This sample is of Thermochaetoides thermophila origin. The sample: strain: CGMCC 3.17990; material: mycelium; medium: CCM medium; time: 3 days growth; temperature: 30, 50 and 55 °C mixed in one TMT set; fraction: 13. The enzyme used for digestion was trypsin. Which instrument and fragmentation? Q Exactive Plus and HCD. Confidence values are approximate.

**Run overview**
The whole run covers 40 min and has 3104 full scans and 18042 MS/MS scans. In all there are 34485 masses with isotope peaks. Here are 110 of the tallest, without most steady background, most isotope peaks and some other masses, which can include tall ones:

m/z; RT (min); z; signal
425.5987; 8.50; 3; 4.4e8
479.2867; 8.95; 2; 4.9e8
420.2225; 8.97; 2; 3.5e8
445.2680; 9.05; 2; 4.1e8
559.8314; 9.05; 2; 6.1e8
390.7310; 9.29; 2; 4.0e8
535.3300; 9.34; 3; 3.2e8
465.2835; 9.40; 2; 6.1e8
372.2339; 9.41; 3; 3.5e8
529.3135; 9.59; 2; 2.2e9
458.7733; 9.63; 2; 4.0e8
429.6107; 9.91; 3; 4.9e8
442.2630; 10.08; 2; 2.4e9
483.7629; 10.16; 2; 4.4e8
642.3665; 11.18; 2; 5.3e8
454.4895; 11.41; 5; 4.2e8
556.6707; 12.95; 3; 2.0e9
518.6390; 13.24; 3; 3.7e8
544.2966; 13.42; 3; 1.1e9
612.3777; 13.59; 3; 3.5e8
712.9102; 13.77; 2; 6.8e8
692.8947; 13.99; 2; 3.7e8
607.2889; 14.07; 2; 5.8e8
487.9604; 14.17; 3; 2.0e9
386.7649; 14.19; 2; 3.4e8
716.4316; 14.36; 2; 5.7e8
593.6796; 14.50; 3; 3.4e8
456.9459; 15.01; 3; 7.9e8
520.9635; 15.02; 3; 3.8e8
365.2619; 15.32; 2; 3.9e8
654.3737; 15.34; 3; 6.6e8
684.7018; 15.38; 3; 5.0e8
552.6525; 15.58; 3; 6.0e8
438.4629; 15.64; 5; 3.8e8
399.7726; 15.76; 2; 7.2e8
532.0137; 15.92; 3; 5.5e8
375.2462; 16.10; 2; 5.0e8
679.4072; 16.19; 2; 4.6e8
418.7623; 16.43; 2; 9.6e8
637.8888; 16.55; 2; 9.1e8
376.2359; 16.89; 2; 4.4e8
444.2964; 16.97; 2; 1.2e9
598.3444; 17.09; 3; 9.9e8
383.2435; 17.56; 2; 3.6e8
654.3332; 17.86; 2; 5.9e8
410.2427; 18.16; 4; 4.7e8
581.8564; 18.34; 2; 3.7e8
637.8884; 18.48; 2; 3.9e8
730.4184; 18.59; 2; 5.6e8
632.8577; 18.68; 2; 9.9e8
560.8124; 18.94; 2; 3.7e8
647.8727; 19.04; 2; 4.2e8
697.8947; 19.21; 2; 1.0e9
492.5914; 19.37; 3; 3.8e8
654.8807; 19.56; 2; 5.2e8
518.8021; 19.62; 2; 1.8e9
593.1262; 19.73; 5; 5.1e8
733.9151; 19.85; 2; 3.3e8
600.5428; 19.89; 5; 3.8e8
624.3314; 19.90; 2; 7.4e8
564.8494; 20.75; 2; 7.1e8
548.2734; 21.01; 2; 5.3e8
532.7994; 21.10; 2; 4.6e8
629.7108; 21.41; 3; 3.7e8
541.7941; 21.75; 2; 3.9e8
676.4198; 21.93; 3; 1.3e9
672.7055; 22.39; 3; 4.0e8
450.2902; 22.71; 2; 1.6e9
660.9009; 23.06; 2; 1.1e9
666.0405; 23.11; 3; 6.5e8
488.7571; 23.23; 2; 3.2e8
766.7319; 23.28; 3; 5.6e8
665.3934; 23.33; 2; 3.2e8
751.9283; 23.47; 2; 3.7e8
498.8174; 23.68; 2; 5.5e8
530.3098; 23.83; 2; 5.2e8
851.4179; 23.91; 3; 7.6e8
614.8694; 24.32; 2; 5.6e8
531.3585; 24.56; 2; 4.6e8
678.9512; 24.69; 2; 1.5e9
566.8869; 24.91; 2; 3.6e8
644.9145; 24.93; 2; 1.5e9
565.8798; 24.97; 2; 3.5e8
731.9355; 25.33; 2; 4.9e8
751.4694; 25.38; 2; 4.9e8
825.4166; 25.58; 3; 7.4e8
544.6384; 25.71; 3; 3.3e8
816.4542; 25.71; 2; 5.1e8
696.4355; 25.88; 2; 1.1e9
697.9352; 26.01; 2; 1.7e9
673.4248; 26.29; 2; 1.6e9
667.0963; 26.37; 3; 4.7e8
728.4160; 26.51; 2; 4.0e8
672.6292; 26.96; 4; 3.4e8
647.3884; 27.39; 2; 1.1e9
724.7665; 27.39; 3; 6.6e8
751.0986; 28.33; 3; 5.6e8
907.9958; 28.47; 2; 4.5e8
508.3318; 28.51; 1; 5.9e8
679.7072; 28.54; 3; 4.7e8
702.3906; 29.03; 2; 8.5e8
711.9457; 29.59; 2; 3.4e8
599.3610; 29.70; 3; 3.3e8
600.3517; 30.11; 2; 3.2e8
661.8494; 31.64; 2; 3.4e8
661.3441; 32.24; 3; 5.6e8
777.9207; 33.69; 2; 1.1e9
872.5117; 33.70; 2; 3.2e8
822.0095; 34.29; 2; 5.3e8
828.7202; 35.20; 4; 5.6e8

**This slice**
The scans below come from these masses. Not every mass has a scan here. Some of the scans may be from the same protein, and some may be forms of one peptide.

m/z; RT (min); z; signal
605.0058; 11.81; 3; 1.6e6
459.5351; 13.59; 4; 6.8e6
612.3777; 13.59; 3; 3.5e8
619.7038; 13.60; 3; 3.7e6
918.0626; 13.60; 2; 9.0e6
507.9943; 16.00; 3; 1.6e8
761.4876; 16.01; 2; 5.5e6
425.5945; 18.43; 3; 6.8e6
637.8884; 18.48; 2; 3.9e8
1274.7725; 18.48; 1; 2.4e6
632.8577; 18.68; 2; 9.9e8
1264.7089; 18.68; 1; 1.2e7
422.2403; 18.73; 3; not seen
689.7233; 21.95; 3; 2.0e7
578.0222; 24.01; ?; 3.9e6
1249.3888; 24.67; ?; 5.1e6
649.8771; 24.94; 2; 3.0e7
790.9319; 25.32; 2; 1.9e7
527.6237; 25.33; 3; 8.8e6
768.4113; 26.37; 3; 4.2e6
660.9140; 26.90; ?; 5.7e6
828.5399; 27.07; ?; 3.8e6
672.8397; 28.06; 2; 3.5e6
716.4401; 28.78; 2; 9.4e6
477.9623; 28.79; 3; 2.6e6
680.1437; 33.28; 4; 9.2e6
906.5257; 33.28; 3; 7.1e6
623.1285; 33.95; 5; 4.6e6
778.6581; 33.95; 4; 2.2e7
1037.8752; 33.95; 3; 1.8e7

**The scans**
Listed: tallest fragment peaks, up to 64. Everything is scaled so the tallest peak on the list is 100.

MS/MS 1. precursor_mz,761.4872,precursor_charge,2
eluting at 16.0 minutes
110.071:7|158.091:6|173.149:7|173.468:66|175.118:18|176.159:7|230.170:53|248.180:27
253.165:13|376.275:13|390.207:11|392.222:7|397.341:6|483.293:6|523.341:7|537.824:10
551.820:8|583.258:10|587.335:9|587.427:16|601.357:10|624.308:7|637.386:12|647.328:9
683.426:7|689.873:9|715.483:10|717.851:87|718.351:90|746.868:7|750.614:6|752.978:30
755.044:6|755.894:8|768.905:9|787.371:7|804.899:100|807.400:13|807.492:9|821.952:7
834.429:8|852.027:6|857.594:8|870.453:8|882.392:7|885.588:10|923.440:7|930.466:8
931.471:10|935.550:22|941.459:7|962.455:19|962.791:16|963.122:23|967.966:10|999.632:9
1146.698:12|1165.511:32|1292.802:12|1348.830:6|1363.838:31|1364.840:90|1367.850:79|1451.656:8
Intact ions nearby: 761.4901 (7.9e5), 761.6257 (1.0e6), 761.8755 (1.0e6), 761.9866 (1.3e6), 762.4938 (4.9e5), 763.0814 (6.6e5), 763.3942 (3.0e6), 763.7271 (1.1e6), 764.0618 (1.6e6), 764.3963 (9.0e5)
Peptide matches:
* [+229.1629]-K[+229.1629]QGINFK[+229.1629] | 90%
Source protein: Dihydrolipoamide dehydrogenase (CTHT_0048590, G0SB20, Chaetomium thermophilum)
Fragment annotation: intact tag 230.170 | y1 376.275 | y2 523.341 | b1 587.427 | y3 637.386 | b2 715.483 | p-NH3++ 752.978 | y5 807.492 | a4 857.594 | b4 885.588 | y6 935.550 | b5 999.632 | b6 1146.698

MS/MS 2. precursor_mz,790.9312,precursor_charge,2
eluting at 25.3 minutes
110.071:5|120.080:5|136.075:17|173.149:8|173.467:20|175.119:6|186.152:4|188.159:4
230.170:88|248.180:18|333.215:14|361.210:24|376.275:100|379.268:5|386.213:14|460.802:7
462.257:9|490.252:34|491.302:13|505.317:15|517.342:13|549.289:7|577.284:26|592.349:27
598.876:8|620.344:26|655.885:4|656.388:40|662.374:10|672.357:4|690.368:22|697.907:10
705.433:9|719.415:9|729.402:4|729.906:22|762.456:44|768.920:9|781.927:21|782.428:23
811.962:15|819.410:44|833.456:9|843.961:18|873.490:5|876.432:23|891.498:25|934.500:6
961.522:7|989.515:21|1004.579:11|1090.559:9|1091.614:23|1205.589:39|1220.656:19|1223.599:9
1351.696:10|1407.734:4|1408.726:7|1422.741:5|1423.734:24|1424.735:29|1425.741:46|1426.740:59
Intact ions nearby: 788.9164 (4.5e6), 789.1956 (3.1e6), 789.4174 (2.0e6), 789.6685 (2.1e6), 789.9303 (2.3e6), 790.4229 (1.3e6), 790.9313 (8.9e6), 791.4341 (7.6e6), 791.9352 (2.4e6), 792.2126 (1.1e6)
Peptide matches:
* [+229.1629]-MESLEGLTDK[+229.1629] | 99%
Source protein: NADH dehydrogenase-like protein (CTHT_0014320, G0S1P3, Chaetomium thermophilum)
Fragment annotation: intact tag 230.170 | a1 333.215 | b1 361.210 | y1 376.275 | a2 462.257 | b2 490.252 | y2 491.302 | a3 549.289 | b3 577.284 | y3 592.349 | a4 662.374 | b4-H2O 672.357 | b4 690.368 | y4 705.433 | y5 762.456 | p-H2O++ 781.927 | p-H2O++ M+1 782.428 | b5 819.410 | y6-H2O 873.490 | b6 876.432 | y6 891.498 | a7 961.522 | b7 989.515 | y7 1004.579 | b8 1090.559 | y8 1091.614 | b9 1205.589 | y9 1220.656

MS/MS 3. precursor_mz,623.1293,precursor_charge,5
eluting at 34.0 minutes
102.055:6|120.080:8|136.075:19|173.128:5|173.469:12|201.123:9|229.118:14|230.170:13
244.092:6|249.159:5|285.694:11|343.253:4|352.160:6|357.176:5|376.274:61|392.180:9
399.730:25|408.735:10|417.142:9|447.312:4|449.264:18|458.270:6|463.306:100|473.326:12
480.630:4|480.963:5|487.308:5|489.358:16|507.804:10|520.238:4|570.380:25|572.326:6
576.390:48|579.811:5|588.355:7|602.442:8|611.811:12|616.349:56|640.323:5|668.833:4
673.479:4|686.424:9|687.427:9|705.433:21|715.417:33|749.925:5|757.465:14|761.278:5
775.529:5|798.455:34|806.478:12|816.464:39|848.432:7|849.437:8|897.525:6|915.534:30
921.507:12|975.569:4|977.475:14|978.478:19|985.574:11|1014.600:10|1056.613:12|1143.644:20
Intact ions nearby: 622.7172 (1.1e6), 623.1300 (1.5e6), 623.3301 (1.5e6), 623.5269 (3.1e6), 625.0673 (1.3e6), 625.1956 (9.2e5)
Peptide matches:
* [+229.1629]-LGSEVTVVEYLDQIGGPGM[+15.9949]DTEISK[+229.1629] | 98%
Source protein: Dihydrolipoamide dehydrogenase (CTHT_0048590, G0SB20, Chaetomium thermophilum)
Fragment annotation: Imm-E 102.055 | Imm-Y 136.075 | int(VT-CO) 173.128 | int(VT) 201.123 | int(EV) 229.118 | intact tag 230.170 | int(DQ) 244.092 | b1 343.253 | int(LDQ) 357.176 | y1 376.274 | int(VEY) 392.180 | int(PGM[+15.9949]D) 417.142 | y2 463.306 | b3 487.308 | int(YLDQ) 520.238 | y3 576.390 | y9-CH4SO++ 579.811 | a4 588.355 | y9++ 611.811 | b4 616.349 | y10++ 640.323 | y11++ 668.833 | y4-H2O 687.427 | y4 705.433 | b5 715.417 | b6-H2O 798.455 | y5 806.478 | b6 816.464 | b7-H2O 897.525 | b7 915.534 | y6 921.507 | b8 1014.600 | b9 1143.644

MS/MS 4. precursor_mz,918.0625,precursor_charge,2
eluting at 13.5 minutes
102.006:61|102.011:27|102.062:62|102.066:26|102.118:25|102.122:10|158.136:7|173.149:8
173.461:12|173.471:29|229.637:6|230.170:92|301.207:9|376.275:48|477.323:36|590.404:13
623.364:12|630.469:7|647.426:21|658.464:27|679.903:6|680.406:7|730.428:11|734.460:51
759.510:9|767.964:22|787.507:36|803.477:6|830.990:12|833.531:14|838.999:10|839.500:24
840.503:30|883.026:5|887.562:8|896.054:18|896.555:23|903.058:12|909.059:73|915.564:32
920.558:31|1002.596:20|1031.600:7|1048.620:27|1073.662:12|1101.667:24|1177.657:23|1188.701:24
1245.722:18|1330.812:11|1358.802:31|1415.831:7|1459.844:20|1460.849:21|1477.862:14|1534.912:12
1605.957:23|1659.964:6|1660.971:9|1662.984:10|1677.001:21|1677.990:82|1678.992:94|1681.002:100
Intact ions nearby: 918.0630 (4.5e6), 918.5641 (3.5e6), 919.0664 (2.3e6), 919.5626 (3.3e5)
Peptide matches:
* [+229.1629]-AK[+229.1629]EQSVSGLTK[+229.1629] | 99%
Source protein: Dihydrolipoamide dehydrogenase (CTHT_0048590, G0SB20, Chaetomium thermophilum)
Fragment annotation: intact tag 230.170 | b1 301.207 | y1 376.275 | y2 477.323 | y3 590.404 | b8++ 623.364 | a2 630.469 | y4 647.426 | b2 658.464 | b9++ 679.903 | b9++ M+1 680.406 | b10++ 730.428 | y5 734.460 | a3 759.510 | y10++ 767.964 | b3 787.507 | y6 833.531 | p-H2O++ 909.059 | b4 915.564 | y7 920.558 | b5 1002.596 | y8-NH3 1031.600 | y8 1048.620 | b6 1101.667 | y9 1177.657 | b7 1188.701 | b8 1245.722 | a9 1330.812 | b9 1358.802 | b10 1459.844 | b10 M+1 1460.849 | y10 1534.912

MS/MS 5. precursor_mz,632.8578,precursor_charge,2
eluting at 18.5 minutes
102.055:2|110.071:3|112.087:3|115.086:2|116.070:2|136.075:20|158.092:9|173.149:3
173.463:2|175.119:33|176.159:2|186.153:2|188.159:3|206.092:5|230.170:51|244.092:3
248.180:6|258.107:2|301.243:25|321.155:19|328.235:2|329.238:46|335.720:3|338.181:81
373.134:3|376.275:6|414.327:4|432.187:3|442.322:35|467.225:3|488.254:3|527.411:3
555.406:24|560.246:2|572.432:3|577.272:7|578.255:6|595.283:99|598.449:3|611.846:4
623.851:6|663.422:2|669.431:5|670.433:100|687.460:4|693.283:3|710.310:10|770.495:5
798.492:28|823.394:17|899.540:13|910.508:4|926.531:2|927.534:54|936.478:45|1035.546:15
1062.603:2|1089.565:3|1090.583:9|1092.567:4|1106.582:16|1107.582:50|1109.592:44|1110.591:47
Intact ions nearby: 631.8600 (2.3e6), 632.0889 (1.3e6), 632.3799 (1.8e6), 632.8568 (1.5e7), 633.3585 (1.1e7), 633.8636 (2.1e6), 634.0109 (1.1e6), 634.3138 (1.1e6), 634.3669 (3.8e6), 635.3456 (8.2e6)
Peptide matches:
* [+229.1629]-VIIDQEYR | 99%
Source protein: Dihydrolipoamide dehydrogenase (CTHT_0048590, G0SB20, Chaetomium thermophilum)
Fragment annotation: Imm-E 102.055 | Imm-R-NH3 112.087 | Imm-Y 136.075 | y1-NH3 158.092 | y1 175.119 | intact tag 230.170 | int(DQ) 244.092 | int(QE) 258.107 | a1 301.243 | y2-NH3 321.155 | b1 329.238 | y2 338.181 | int(DQE) 373.134 | a2 414.327 | b2 442.322 | y3 467.225 | a3 527.411 | b3 555.406 | y4-H2O 577.272 | y4-NH3 578.255 | y4 595.283 | p-H2O++ 623.851 | b4 670.433 | y5-NH3 693.283 | y5 710.310 | a5 770.495 | b5 798.492 | y6 823.394 | a6 899.540 | b6-NH3 910.508 | b6 927.534 | y7 936.478

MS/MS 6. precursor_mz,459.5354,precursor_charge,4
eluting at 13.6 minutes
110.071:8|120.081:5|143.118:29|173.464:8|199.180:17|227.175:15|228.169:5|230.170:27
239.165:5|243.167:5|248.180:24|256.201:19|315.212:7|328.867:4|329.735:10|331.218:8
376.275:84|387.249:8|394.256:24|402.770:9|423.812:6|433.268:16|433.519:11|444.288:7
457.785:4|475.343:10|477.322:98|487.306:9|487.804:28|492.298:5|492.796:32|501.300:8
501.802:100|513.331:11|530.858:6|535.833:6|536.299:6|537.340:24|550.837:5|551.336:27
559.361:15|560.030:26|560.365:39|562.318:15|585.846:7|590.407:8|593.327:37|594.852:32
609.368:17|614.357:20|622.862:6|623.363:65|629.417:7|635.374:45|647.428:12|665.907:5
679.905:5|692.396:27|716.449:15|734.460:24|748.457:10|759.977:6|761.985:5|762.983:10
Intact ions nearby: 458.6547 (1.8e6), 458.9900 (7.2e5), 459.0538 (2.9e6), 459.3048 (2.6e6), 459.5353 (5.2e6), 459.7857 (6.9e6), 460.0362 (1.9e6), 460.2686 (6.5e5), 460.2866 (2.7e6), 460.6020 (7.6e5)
Same neutral mass as scan 4, in a different charge state and at about the same time. Shared peaks include that scan's b8++, b9++, y1, y2, y3, y4 and y5.
Peptide matches:
* [+229.1629]-AK[+229.1629]EQSVSGLTK[+229.1629] | 99%
Source protein: Dihydrolipoamide dehydrogenase (CTHT_0048590, G0SB20, Chaetomium thermophilum)
Fragment annotation: intact tag 230.170 | y2++ 239.165 | y4-H2O++ 315.212 | b2++ 329.735 | y1 376.275 | b3++ 394.256 | y2 477.322 | int(K[+229.1629]E) 487.306 | b5-H2O++ 492.796 | b5++ 501.802 | b6++ 551.336 | b7-H2O++ 585.846 | y3 590.407 | b7++ 594.852 | b8-H2O++ 614.357 | b8++ 623.363 | y4-H2O 629.417 | y4 647.428 | b9++ 679.905 | y5-H2O 716.449 | y5 734.460

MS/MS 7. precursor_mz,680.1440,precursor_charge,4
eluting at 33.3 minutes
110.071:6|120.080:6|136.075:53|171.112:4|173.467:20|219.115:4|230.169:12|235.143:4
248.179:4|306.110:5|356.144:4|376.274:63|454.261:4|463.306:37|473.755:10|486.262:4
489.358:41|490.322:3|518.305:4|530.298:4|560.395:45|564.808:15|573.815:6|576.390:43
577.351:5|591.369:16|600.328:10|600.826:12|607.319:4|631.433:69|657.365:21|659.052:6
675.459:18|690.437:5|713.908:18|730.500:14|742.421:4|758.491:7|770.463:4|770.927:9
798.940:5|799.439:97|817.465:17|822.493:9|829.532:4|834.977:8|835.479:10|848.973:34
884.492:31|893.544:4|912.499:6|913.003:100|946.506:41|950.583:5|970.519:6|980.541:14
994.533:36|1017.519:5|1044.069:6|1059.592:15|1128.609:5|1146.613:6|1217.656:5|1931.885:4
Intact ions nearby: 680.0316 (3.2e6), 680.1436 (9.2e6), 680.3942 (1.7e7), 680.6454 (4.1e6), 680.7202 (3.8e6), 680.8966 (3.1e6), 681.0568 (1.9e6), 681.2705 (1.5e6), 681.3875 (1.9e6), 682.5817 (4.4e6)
Peptide matches:
* [+229.1629]-ATEADRDLVIIGGGVAGYVAAIK[+229.1629] | 99%
Source protein: Dihydrolipoamide dehydrogenase (CTHT_0048590, G0SB20, Chaetomium thermophilum)
Fragment annotation: Imm-Y 136.075 | int(IG) 171.112 | intact tag 230.169 | y1 376.274 | y2 489.358 | y3 560.395 | b9++ 600.826 | y4 631.433 | b10++ 657.365 | b11++ 713.908 | y5 730.500 | b12++ 742.421 | b13++ 770.927 | b14++ 799.439 | b15++ 848.973 | b16++ 884.492 | b17++ 913.003 | y7 950.583 | b18++ 994.533 | b19++ 1044.069

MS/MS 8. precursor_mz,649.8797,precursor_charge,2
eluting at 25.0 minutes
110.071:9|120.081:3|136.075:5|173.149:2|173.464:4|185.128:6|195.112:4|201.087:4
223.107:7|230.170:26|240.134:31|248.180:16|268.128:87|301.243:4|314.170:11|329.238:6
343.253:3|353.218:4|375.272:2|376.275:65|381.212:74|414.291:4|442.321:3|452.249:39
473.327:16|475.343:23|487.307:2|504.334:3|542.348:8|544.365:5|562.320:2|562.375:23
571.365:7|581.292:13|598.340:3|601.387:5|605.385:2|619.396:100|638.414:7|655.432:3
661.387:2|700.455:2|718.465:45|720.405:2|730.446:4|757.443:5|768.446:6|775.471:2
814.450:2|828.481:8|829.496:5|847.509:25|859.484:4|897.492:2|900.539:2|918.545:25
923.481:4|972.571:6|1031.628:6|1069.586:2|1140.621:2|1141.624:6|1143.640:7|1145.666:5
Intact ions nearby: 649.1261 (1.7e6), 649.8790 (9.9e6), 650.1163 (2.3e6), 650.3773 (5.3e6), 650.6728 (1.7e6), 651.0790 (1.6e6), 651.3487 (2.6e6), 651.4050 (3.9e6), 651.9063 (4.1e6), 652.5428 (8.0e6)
Peptide matches:
* [+229.1629]-GFQVFDK[+229.1629] | 90%
Source protein: Calmodulin (CTHT_0036700, G0S7L0, Chaetomium thermophilum)
Fragment annotation: Imm-F 120.081 | intact tag 230.170 | y1 376.275 | b3 562.320 | b4 661.387 | y4-NH3 720.405 | b6 923.481

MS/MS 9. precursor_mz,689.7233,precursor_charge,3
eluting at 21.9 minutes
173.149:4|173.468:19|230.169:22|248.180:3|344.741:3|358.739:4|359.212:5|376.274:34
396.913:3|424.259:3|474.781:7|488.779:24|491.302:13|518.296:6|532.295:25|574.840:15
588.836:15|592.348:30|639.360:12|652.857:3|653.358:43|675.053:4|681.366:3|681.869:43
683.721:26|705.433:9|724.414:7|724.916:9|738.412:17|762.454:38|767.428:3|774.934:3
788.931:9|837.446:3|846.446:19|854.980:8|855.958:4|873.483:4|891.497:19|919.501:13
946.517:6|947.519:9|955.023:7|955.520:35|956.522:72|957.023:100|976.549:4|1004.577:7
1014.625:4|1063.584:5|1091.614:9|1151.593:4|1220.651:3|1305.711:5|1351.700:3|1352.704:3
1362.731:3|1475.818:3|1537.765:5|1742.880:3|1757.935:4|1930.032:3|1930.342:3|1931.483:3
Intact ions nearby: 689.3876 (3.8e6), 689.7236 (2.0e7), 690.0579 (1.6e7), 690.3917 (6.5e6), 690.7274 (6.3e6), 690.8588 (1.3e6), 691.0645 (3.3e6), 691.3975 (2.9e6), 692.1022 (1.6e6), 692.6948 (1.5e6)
Against scan 2, this peptide measures about 486.30 Da heavier. Shared peaks include that scan's y2, y3, y4, y5, y6, y7, y8 and y9. Shifted by that mass: scan 2's b2 to 976.549 (b4 here), b3 to 1063.584 (b5 here), b5 to 1305.711 (b7 here), b6 to 1362.731 (b8 here), b7 to 1475.818 (b9 here).
Peptide matches:
* [+229.1629]-EK[+229.1629]MESLEGLTDK[+229.1629] | 99%
Source protein: NADH dehydrogenase-like protein (CTHT_0014320, G0S1P3, Chaetomium thermophilum)
Fragment annotation: intact tag 230.169 | b2++ 358.739 | b1 359.212 | y1 376.274 | b3++ 424.259 | b4++ 488.779 | y2 491.302 | b5++ 532.295 | b6++ 588.836 | y3 592.348 | b7++ 653.358 | b8++ 681.869 | p-H2O+++ 683.721 | y4 705.433 | b9++ 738.412 | y5 762.454 | b10++ 788.931 | b11-H2O++ 837.446 | b11++ 846.446 | y11++ 854.980 | y6-H2O 873.483 | y6 891.497 | b4 976.549 | y7 1004.577 | b5 1063.584 | y8 1091.614 | y9 1220.651 | b7 1305.711 | y10 1351.700 | y10 M+1 1352.704 | b8 1362.731 | b9 1475.818

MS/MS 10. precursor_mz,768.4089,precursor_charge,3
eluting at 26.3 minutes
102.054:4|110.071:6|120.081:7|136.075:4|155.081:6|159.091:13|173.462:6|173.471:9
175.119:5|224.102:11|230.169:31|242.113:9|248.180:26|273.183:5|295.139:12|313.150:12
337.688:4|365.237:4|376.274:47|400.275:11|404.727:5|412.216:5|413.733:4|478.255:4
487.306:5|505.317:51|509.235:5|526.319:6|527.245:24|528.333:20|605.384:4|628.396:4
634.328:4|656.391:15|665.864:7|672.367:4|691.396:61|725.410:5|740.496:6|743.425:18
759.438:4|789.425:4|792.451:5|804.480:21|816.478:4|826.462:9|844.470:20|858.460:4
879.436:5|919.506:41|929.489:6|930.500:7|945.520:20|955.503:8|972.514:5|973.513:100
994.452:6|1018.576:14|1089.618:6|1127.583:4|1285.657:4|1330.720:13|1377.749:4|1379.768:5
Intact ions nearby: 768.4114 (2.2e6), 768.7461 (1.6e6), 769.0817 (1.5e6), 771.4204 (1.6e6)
Peptide matches:
* [+229.1629]-GIQQSTEPGSAVDLWEK[+229.1629] | 90%
Source protein: GPI ethanolamine phosphate transferase 3-like protein (CTHT_0023260, G0S4R5, Chaetomium thermophilum)
Fragment annotation: Imm-E 102.054 | int(PG) 155.081 | Imm-W 159.091 | int(PGS-H2O) 224.102 | intact tag 230.169 | int(PGS) 242.113 | int(PGSA) 313.150 | y3-NH3++ 337.688 | y1 376.274 | b2 400.275 | int(PGSAV) 412.216 | y2-H2O 487.306 | y2 505.317 | int(PGSAVD) 527.245 | b3 528.333 | a4 628.396 | b4 656.391 | y10++ 665.864 | y3 691.396 | b5-H2O 725.410 | b5 743.425 | y4 804.480 | a6 816.478 | b6-H2O 826.462 | b6 844.470 | y5 919.506 | a7 945.520 | b7-H2O 955.503 | b7 973.513 | y6 1018.576 | y7 1089.618 | b9 1127.583 | b11 1285.657 | y10 1330.720

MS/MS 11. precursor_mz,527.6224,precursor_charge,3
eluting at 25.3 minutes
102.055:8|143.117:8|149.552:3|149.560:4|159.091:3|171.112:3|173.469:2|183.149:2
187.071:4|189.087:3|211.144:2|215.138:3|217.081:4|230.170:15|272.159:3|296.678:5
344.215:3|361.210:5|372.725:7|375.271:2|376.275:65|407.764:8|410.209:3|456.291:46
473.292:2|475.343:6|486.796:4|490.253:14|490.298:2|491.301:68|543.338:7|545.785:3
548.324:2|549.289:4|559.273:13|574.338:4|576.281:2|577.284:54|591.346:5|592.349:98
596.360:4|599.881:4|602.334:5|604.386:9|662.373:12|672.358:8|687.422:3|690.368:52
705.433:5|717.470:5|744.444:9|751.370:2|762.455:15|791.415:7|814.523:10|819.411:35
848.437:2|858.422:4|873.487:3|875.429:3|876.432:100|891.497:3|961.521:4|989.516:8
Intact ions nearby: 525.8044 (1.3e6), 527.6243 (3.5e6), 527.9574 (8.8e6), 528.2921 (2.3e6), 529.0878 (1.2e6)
The same neutral mass as scan 2, at another charge and at about the same time. The peaks in common include that scan's b6, b7, y1, y2, y3, y4, y5 and y6.
Peptide matches:
* [+229.1629]-MESLEGLTDK[+229.1629] | 99%
Source protein: NADH dehydrogenase-like protein (CTHT_0014320, G0S1P3, Chaetomium thermophilum)
Fragment annotation: Imm-E 102.055 | int(GL-CO) 143.117 | int(GL) 171.112 | int(EG) 187.071 | int(ES-CO) 189.087 | int(LT) 215.138 | int(ES) 217.081 | intact tag 230.170 | int(GLT) 272.159 | y3++ 296.678 | y4-H2O++ 344.215 | b1 361.210 | y5-H2O++ 372.725 | y1 376.275 | y2-H2O 473.292 | b2 490.253 | y2 491.301 | a3 549.289 | b3-H2O 559.273 | y3-H2O 574.338 | b3 577.284 | y3 592.349 | a4 662.373 | b4-H2O 672.358 | y4-H2O 687.422 | b4 690.368 | y4 705.433 | y5-H2O 744.444 | y5 762.455 | a5 791.415 | b5 819.411 | a6 848.437 | b6-H2O 858.422 | y6-H2O 873.487 | b6 876.432 | y6 891.497 | a7 961.521 | b7 989.516

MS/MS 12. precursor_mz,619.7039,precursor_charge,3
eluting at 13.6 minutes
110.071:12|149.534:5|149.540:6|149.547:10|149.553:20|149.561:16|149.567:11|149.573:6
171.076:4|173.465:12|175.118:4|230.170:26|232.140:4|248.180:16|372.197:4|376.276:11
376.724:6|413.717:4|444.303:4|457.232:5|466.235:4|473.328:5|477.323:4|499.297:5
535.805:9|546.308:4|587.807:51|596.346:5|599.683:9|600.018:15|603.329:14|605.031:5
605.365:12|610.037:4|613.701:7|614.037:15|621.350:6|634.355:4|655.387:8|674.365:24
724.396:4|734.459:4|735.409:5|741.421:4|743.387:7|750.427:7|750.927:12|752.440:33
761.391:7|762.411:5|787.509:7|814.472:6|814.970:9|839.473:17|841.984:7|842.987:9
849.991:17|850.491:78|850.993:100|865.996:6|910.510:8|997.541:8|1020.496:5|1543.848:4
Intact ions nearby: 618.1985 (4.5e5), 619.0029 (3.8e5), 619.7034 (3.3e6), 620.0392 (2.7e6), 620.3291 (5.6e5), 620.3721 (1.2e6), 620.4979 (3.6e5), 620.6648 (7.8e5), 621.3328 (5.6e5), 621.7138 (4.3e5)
Peptide matches: no peptide assigned

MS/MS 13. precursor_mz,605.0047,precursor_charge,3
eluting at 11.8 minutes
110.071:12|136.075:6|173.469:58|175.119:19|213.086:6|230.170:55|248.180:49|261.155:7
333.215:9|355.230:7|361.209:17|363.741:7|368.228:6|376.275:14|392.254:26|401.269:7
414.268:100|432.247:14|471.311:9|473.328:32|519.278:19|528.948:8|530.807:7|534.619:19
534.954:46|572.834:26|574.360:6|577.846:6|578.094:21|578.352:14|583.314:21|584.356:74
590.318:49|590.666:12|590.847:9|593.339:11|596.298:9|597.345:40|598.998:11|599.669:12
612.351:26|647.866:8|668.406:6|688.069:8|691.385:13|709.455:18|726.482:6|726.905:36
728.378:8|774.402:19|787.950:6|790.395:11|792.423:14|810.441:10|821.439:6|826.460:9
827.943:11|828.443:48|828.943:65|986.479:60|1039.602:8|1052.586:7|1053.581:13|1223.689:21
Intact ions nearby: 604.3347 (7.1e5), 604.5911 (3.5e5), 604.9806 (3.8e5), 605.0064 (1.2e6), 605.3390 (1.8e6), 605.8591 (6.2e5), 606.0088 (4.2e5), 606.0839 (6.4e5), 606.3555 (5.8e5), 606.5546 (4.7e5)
Peptide matches:
* [+229.1629]-MASAPSPDTPRPK[+229.1629] | 99%
Source protein: YTH domain-containing protein (CTHT_0040560, G0SA06, Chaetomium thermophilum)
Fragment annotation: intact tag 230.170 | a1 333.215 | y4-NH3++ 355.230 | b1 361.209 | y4++ 363.741 | y1 376.275 | y5++ 414.268 | b2 432.247 | y2 473.328 | b3 519.278 | b4 590.318 | p-H2O+++ 598.998 | y9++ 612.351 | y10++ 647.866 | y11++ 691.385 | y4-NH3 709.455 | y4 726.482 | y12++ 726.905 | b6 774.402 | b8 986.479 | y7 1039.602 | y9 1223.689

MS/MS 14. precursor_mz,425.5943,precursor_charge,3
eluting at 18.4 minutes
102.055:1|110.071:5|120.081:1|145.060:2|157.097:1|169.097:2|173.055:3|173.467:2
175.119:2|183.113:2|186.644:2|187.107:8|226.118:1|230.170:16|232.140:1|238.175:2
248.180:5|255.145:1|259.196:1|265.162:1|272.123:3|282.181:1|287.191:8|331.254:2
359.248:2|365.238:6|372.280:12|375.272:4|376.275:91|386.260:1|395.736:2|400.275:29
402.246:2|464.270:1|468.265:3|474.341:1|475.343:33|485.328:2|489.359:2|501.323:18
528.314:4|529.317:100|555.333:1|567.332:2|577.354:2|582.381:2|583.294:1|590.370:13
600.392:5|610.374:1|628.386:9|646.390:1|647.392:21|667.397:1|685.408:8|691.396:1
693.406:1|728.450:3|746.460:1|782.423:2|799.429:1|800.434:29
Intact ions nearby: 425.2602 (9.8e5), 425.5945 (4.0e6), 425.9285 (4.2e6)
Peptide matches:
* [+229.1629]-GIEVGDVK[+229.1629] | 99%
Source protein: Dihydrolipoamide dehydrogenase (CTHT_0048590, G0SB20, Chaetomium thermophilum)
Fragment annotation: Imm-E 102.055 | int(GD-CO) 145.060 | int(VG) 157.097 | int(GD) 173.055 | intact tag 230.170 | y2++ 238.175 | a1 259.196 | int(VGD) 272.123 | b1 287.191 | y1-NH3 359.248 | a2 372.280 | y1 376.275 | b2 400.275 | y2 475.343 | a3 501.323 | b3 529.317 | y3 590.370 | a4 600.392 | b4-H2O 610.374 | b4 628.386 | y4 647.392 | b5-H2O 667.397 | b5 685.408 | y5-H2O 728.450 | y5 746.460 | b6-H2O 782.423 | b6 800.434

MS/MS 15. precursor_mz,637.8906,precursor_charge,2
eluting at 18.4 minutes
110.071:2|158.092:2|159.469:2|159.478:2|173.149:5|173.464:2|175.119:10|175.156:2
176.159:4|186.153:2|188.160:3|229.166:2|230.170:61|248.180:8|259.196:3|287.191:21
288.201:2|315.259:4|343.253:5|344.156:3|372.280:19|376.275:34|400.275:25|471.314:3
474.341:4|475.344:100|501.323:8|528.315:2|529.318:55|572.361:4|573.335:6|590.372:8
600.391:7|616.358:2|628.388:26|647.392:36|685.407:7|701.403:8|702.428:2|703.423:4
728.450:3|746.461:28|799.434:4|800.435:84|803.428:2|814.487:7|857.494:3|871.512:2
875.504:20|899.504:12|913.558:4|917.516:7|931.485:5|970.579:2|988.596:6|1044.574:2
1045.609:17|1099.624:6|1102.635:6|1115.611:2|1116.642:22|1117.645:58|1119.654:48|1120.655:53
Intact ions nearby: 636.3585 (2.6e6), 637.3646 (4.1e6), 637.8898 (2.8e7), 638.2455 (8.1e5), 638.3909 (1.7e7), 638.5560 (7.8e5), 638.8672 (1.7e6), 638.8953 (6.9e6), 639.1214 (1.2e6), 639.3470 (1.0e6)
The same neutral mass as scan 14, at another charge and at about the same time. Shared peaks include scan 14's b4, b5, b6, y1, y2, y3, y4 and y5.
Peptide matches:
* [+229.1629]-GIEVGDVK[+229.1629] | 99%
Source protein: Dihydrolipoamide dehydrogenase (CTHT_0048590, G0SB20, Chaetomium thermophilum)
Fragment annotation: intact tag 230.170 | a1 259.196 | b1 287.191 | a2 372.280 | y1 376.275 | b2 400.275 | y2 475.344 | a3 501.323 | b3 529.318 | y3-H2O 572.361 | y3 590.372 | a4 600.391 | b4 628.388 | y4 647.392 | b5 685.407 | y5-H2O 728.450 | y5 746.461 | b6 800.435 | y6-H2O 857.494 | a7 871.512 | y6 875.504 | b7 899.504 | y7-H2O 970.579 | y7 988.596

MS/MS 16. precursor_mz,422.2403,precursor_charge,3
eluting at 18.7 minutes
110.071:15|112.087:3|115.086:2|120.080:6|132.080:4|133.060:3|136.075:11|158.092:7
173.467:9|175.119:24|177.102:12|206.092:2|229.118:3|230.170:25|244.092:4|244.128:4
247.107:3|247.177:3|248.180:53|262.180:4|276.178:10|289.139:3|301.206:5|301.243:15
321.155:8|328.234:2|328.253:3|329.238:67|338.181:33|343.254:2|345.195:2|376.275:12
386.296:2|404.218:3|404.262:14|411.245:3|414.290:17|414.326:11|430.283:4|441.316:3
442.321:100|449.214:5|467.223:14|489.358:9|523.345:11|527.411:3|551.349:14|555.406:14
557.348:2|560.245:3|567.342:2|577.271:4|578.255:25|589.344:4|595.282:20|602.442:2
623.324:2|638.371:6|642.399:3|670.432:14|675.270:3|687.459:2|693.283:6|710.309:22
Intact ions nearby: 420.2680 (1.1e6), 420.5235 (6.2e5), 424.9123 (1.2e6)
The same neutral mass as scan 5, at another charge and at about the same time. Shared peaks include that scan's b2, b3, b4, y1, y2, y3, y4 and y5.
Peptide matches:
* [+229.1629]-VIIDQEYR | 99%
Source protein: Dihydrolipoamide dehydrogenase (CTHT_0048590, G0SB20, Chaetomium thermophilum)
Fragment annotation: Imm-R-NH3 112.087 | Imm-Y 136.075 | y1-NH3 158.092 | y1 175.119 | int(ID) 229.118 | intact tag 230.170 | int(DQ) 244.092 | y4-H2O++ 289.139 | a1 301.243 | y2-NH3 321.155 | b1 329.238 | y2 338.181 | a2 414.326 | b2 442.321 | y3-H2O 449.214 | y3 467.223 | a3 527.411 | b3 555.406 | y4-H2O 577.271 | y4-NH3 578.255 | y4 595.282 | b4 670.432 | y5-NH3 693.283 | y5 710.309

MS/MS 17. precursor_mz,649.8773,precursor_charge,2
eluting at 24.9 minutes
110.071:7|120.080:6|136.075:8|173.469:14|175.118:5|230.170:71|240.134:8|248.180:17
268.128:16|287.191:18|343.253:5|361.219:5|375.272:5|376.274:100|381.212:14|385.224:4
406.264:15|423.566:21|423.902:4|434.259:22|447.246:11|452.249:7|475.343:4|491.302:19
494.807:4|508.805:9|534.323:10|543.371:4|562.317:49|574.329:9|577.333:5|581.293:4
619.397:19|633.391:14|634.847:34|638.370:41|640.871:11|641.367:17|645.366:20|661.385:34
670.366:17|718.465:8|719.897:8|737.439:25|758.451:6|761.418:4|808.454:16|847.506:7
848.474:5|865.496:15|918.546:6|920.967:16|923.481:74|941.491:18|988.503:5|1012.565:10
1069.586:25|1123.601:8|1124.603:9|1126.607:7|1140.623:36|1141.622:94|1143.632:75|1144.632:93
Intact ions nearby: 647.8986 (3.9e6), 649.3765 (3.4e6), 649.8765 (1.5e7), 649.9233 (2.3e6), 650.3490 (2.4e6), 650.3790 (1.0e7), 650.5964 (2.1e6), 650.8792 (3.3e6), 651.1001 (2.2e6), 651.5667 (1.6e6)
The same precursor as scan 8 and at about the same time. Recurring here: scan 8's b3, b4, b6 and y1.
Peptide matches:
* [+229.1629]-GFQVFDK[+229.1629] | 99%
Source protein: Calmodulin (CTHT_0036700, G0S7L0, Chaetomium thermophilum)
Fragment annotation: Imm-F 120.080 | intact tag 230.170 | b1 287.191 | y1 376.274 | a2 406.264 | b2 434.259 | y2 491.302 | a3 534.323 | b3 562.317 | a4 633.391 | y3 638.370 | p-H2O++ 640.871 | p-NH3++ 641.367 | b4 661.385 | y4 737.439 | b5 808.454 | y5-NH3 848.474 | y5 865.496 | b6 923.481 | y6 1012.565

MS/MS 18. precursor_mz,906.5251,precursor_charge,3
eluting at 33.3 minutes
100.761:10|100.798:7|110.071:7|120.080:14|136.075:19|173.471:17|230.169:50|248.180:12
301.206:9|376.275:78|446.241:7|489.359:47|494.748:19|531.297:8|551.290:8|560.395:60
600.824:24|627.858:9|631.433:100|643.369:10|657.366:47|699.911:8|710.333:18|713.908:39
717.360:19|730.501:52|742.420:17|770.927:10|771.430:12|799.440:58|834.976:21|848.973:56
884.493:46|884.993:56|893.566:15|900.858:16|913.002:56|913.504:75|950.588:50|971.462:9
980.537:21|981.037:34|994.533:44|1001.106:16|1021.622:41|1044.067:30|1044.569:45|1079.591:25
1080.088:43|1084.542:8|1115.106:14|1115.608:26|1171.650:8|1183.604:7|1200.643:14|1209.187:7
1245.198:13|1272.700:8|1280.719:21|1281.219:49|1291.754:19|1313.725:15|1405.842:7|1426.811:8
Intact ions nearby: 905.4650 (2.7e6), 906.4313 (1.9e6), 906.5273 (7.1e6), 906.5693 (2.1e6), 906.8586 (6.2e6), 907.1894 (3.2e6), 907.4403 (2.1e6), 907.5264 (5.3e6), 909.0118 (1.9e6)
The same neutral mass as scan 7, at another charge and at about the same time. Recurring here: that scan's b18++, b19++, y1, y2, y3, y4, y5 and y7.
Peptide matches:
* [+229.1629]-ATEADRDLVIIGGGVAGYVAAIK[+229.1629] | 99%
Source protein: Dihydrolipoamide dehydrogenase (CTHT_0048590, G0SB20, Chaetomium thermophilum)
Fragment annotation: Imm-Y 136.075 | intact tag 230.169 | b1 301.206 | y1 376.275 | y2 489.359 | b7++ 494.748 | b3 531.297 | b8++ 551.290 | y3 560.395 | b9++ 600.824 | y4 631.433 | b10++ 657.366 | b11++ 713.908 | b5 717.360 | y5 730.501 | b12++ 742.420 | b13++ 770.927 | b13++ M+1 771.430 | b14++ 799.440 | b15++ 848.973 | b16++ 884.493 | b16++ M+1 884.993 | y6 893.566 | b17++ 913.002 | b17++ M+1 913.504 | y7 950.588 | b7-NH3 971.462 | b18++ 994.533 | y18++ 1001.106 | y8 1021.622 | b19++ 1044.067 | b19++ M+1 1044.569 | b20++ 1079.591 | b20++ M+1 1080.088 | b8-NH3 1084.542 | b21++ 1115.106 | b21++ M+1 1115.608 | b22++ 1171.650 | b9-NH3 1183.604 | b9 1200.643 | y22++ 1209.187 | y12 1291.754 | b10 1313.725 | b11 1426.811

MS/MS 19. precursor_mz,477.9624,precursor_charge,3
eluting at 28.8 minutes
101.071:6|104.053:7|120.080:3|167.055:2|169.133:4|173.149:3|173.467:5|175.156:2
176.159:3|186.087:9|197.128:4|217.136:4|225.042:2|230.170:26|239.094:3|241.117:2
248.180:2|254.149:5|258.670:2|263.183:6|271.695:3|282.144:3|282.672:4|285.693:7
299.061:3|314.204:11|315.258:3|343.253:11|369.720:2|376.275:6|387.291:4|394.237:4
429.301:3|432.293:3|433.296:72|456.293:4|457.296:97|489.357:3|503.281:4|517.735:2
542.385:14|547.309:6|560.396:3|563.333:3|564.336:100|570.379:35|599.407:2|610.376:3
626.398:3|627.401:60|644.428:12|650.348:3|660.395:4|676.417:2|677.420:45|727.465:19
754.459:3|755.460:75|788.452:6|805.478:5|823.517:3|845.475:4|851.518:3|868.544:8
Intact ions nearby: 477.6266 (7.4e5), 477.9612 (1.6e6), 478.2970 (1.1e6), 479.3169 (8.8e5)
Peptide matches:
* [+229.1629]-LNLGQLM[+57.0215]K[+229.1629] | 90%
Source protein: Dihydrolipoamide dehydrogenase (CTHT_0048590, G0SB20, Chaetomium thermophilum)
Fragment annotation: Imm-Q 101.071 | Imm-M 104.053 | int(GQ) 186.087 | intact tag 230.170 | y2++ 282.672 | a1 315.258 | b1 343.253 | y1 376.275 | a2 429.301 | b2 457.296 | a3 542.385 | y2-NH3 547.309 | y2 564.336 | b3 570.379 | a4 599.407 | b4-NH3 610.376 | b4 627.401 | y3-NH3 660.395 | y3 677.420 | a5 727.465 | b5 755.460 | y4-NH3 788.452 | y4 805.478 | y5-NH3 845.475 | b6-NH3 851.518 | b6 868.544

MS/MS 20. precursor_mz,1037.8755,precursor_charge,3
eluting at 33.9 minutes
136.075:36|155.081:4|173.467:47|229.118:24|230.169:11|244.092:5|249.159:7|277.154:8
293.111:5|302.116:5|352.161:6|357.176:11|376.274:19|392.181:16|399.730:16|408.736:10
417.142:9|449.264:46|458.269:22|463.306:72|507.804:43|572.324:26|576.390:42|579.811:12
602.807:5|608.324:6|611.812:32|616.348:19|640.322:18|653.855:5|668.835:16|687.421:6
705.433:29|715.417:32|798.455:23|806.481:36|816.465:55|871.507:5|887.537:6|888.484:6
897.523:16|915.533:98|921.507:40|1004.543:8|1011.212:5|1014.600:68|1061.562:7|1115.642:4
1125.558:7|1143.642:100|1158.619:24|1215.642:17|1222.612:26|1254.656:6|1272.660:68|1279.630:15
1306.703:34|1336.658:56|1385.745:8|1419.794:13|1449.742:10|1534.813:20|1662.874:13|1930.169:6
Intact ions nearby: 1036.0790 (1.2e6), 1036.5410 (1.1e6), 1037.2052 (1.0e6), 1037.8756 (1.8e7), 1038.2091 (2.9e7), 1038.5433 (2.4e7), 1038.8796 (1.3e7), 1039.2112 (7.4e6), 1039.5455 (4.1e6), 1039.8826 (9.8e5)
The same neutral mass as scan 3, at another charge and at about the same time. Recurring here: scan 3's y2, y3, y4, y5, y6, y9++, y10++ and y11++.
Peptide matches:
* [+229.1629]-LGSEVTVVEYLDQIGGPGM[+15.9949]DTEISK[+229.1629] | 99%
Source protein: Dihydrolipoamide dehydrogenase (CTHT_0048590, G0SB20, Chaetomium thermophilum)
Fragment annotation: Imm-Y 136.075 | int(GP) 155.081 | int(EV) 229.118 | intact tag 230.169 | int(DQ) 244.092 | int(YL-CO) 249.159 | int(YL) 277.154 | int(EY) 293.111 | int(PGM[+15.9949]) 302.116 | int(LDQ) 357.176 | y1 376.274 | int(VEY) 392.181 | int(PGM[+15.9949]D) 417.142 | y2 463.306 | y3 576.390 | y9-CH4SO++ 579.811 | y9-H2O++ 602.807 | y10-CH4SO++ 608.324 | y9++ 611.812 | b4 616.348 | y10++ 640.322 | y11++ 668.835 | y4-H2O 687.421 | y4 705.433 | b5 715.417 | b6-H2O 798.455 | y5 806.481 | b6 816.465 | a7 887.537 | b7-H2O 897.523 | b7 915.533 | y6 921.507 | y7-CH4SO 1004.543 | b8 1014.600 | y8-CH4SO 1061.562 | a9 1115.642 | y8 1125.558 | b9 1143.642 | y9-CH4SO 1158.619 | y10-CH4SO 1215.642 | y9 1222.612 | y11-CH4SO 1272.660 | y10 1279.630 | b10 1306.703 | y11 1336.658 | y12-CH4SO 1385.745 | b11 1419.794 | y12 1449.742 | b12 1534.813 | b13 1662.874

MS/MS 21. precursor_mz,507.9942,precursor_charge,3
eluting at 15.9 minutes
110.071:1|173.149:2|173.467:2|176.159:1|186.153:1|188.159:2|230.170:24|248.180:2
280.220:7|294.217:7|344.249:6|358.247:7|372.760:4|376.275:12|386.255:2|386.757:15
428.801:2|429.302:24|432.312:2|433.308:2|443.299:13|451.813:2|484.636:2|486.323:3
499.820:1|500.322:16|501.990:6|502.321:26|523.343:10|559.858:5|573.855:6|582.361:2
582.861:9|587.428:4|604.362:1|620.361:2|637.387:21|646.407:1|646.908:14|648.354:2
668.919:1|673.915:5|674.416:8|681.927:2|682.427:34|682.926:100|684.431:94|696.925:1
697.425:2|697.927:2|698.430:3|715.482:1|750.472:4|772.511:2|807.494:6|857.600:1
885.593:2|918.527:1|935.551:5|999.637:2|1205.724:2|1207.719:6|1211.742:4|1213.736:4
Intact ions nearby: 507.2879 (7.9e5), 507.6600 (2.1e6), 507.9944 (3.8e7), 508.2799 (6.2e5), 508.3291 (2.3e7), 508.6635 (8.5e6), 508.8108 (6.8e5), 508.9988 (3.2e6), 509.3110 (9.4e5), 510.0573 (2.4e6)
The same neutral mass as scan 1, at another charge and at about the same time. Shared peaks include scan 1's b2, b4, b5, y1, y2, y3, y5 and y6.
Peptide matches:
* [+229.1629]-K[+229.1629]QGINFK[+229.1629] | 99%
Source protein: Dihydrolipoamide dehydrogenase (CTHT_0048590, G0SB20, Chaetomium thermophilum)
Fragment annotation: intact tag 230.170 | b1++ 294.217 | b2++ 358.247 | y1 376.275 | b3++ 386.757 | b4++ 443.299 | b5++ 500.322 | p-H2O+++ 501.990 | p-NH3+++ 502.321 | y2 523.343 | b6++ 573.855 | b1 587.428 | y3-NH3 620.361 | y3 637.387 | b2 715.482 | y4 750.472 | b3 772.511 | y5 807.494 | a4 857.600 | b4 885.593 | y6-NH3 918.527 | y6 935.551 | b5 999.637

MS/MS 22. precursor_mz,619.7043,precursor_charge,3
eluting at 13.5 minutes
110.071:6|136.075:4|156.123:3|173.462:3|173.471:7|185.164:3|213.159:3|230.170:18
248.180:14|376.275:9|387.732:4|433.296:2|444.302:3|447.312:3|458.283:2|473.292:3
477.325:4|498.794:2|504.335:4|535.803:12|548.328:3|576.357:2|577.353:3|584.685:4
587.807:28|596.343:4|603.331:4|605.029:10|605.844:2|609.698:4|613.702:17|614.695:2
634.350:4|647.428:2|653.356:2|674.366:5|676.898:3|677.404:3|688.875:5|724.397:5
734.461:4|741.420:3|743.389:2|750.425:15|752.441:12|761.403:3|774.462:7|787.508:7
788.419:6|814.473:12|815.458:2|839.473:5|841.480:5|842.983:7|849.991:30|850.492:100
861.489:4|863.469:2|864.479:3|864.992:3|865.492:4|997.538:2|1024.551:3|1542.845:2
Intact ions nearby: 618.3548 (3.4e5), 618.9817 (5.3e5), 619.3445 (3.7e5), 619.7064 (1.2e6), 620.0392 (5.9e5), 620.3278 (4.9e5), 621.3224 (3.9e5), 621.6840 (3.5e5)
Peptide matches: no confident match

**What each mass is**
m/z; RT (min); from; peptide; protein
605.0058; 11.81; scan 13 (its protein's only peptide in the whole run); [+229.1629]-MASAPSPDTPRPK[+229.1629]; YTH domain-containing protein (G0SA06) (rests on one peptide)
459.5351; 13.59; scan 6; [+229.1629]-AK[+229.1629]EQSVSGLTK[+229.1629]; CTHT_0048590
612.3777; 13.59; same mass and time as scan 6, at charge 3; [+229.1629]-AK[+229.1629]EQSVSGLTK[+229.1629]; CTHT_0048590
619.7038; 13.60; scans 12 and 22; not assigned; -
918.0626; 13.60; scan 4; [+229.1629]-AK[+229.1629]EQSVSGLTK[+229.1629]; CTHT_0048590
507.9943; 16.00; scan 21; [+229.1629]-K[+229.1629]QGINFK[+229.1629]; CTHT_0048590
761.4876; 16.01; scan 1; [+229.1629]-K[+229.1629]QGINFK[+229.1629]; CTHT_0048590
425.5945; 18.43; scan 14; [+229.1629]-GIEVGDVK[+229.1629]; CTHT_0048590
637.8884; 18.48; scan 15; [+229.1629]-GIEVGDVK[+229.1629]; CTHT_0048590
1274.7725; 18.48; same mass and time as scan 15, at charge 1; [+229.1629]-GIEVGDVK[+229.1629]; CTHT_0048590
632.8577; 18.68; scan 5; [+229.1629]-VIIDQEYR; CTHT_0048590
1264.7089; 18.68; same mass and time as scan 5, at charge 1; [+229.1629]-VIIDQEYR; CTHT_0048590
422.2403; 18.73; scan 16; [+229.1629]-VIIDQEYR; CTHT_0048590
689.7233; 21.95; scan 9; [+229.1629]-EK[+229.1629]MESLEGLTDK[+229.1629]; NADH dehydrogenase-like protein (G0S1P3)
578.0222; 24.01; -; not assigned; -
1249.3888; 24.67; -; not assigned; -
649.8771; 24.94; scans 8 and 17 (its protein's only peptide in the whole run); [+229.1629]-GFQVFDK[+229.1629]; Calmodulin (G0S7L0) (rests on one peptide)
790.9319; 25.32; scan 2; [+229.1629]-MESLEGLTDK[+229.1629]; NADH dehydrogenase-like protein (G0S1P3)
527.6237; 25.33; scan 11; [+229.1629]-MESLEGLTDK[+229.1629]; NADH dehydrogenase-like protein (G0S1P3)
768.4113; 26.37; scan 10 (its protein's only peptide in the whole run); [+229.1629]-GIQQSTEPGSAVDLWEK[+229.1629]; GPI ethanolamine phosphate transferase 3-like protein (G0S4R5) (rests on one peptide)
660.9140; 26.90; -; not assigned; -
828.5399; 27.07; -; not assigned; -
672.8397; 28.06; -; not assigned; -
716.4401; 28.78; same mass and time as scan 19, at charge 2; [+229.1629]-LNLGQLM[+57.0215]K[+229.1629]; CTHT_0048590
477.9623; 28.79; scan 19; [+229.1629]-LNLGQLM[+57.0215]K[+229.1629]; CTHT_0048590
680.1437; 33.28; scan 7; [+229.1629]-ATEADRDLVIIGGGVAGYVAAIK[+229.1629]; CTHT_0048590
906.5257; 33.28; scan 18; [+229.1629]-ATEADRDLVIIGGGVAGYVAAIK[+229.1629]; CTHT_0048590
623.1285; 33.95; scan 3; [+229.1629]-LGSEVTVVEYLDQIGGPGM[+15.9949]DTEISK[+229.1629]; CTHT_0048590
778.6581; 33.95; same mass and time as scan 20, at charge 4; [+229.1629]-LGSEVTVVEYLDQIGGPGM[+15.9949]DTEISK[+229.1629]; CTHT_0048590
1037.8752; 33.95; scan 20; [+229.1629]-LGSEVTVVEYLDQIGGPGM[+15.9949]DTEISK[+229.1629]; CTHT_0048590

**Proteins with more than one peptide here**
- Scans 1, 3, 4, 5, 6, 7, 14, 15, 16, 18, 19, 20 and 21: 7 peptides of Dihydrolipoamide dehydrogenase (CTHT_0048590, G0SB20, Chaetomium thermophilum). These scans cover residues 35-57, 107-133, 232-256, 264-270 and 333-340 of its 504 residues.
- Scans 2, 9 and 11: 2 peptides of NADH dehydrogenase-like protein (CTHT_0014320, G0S1P3, Chaetomium thermophilum). These scans cover residues 70-81 of its 96 residues.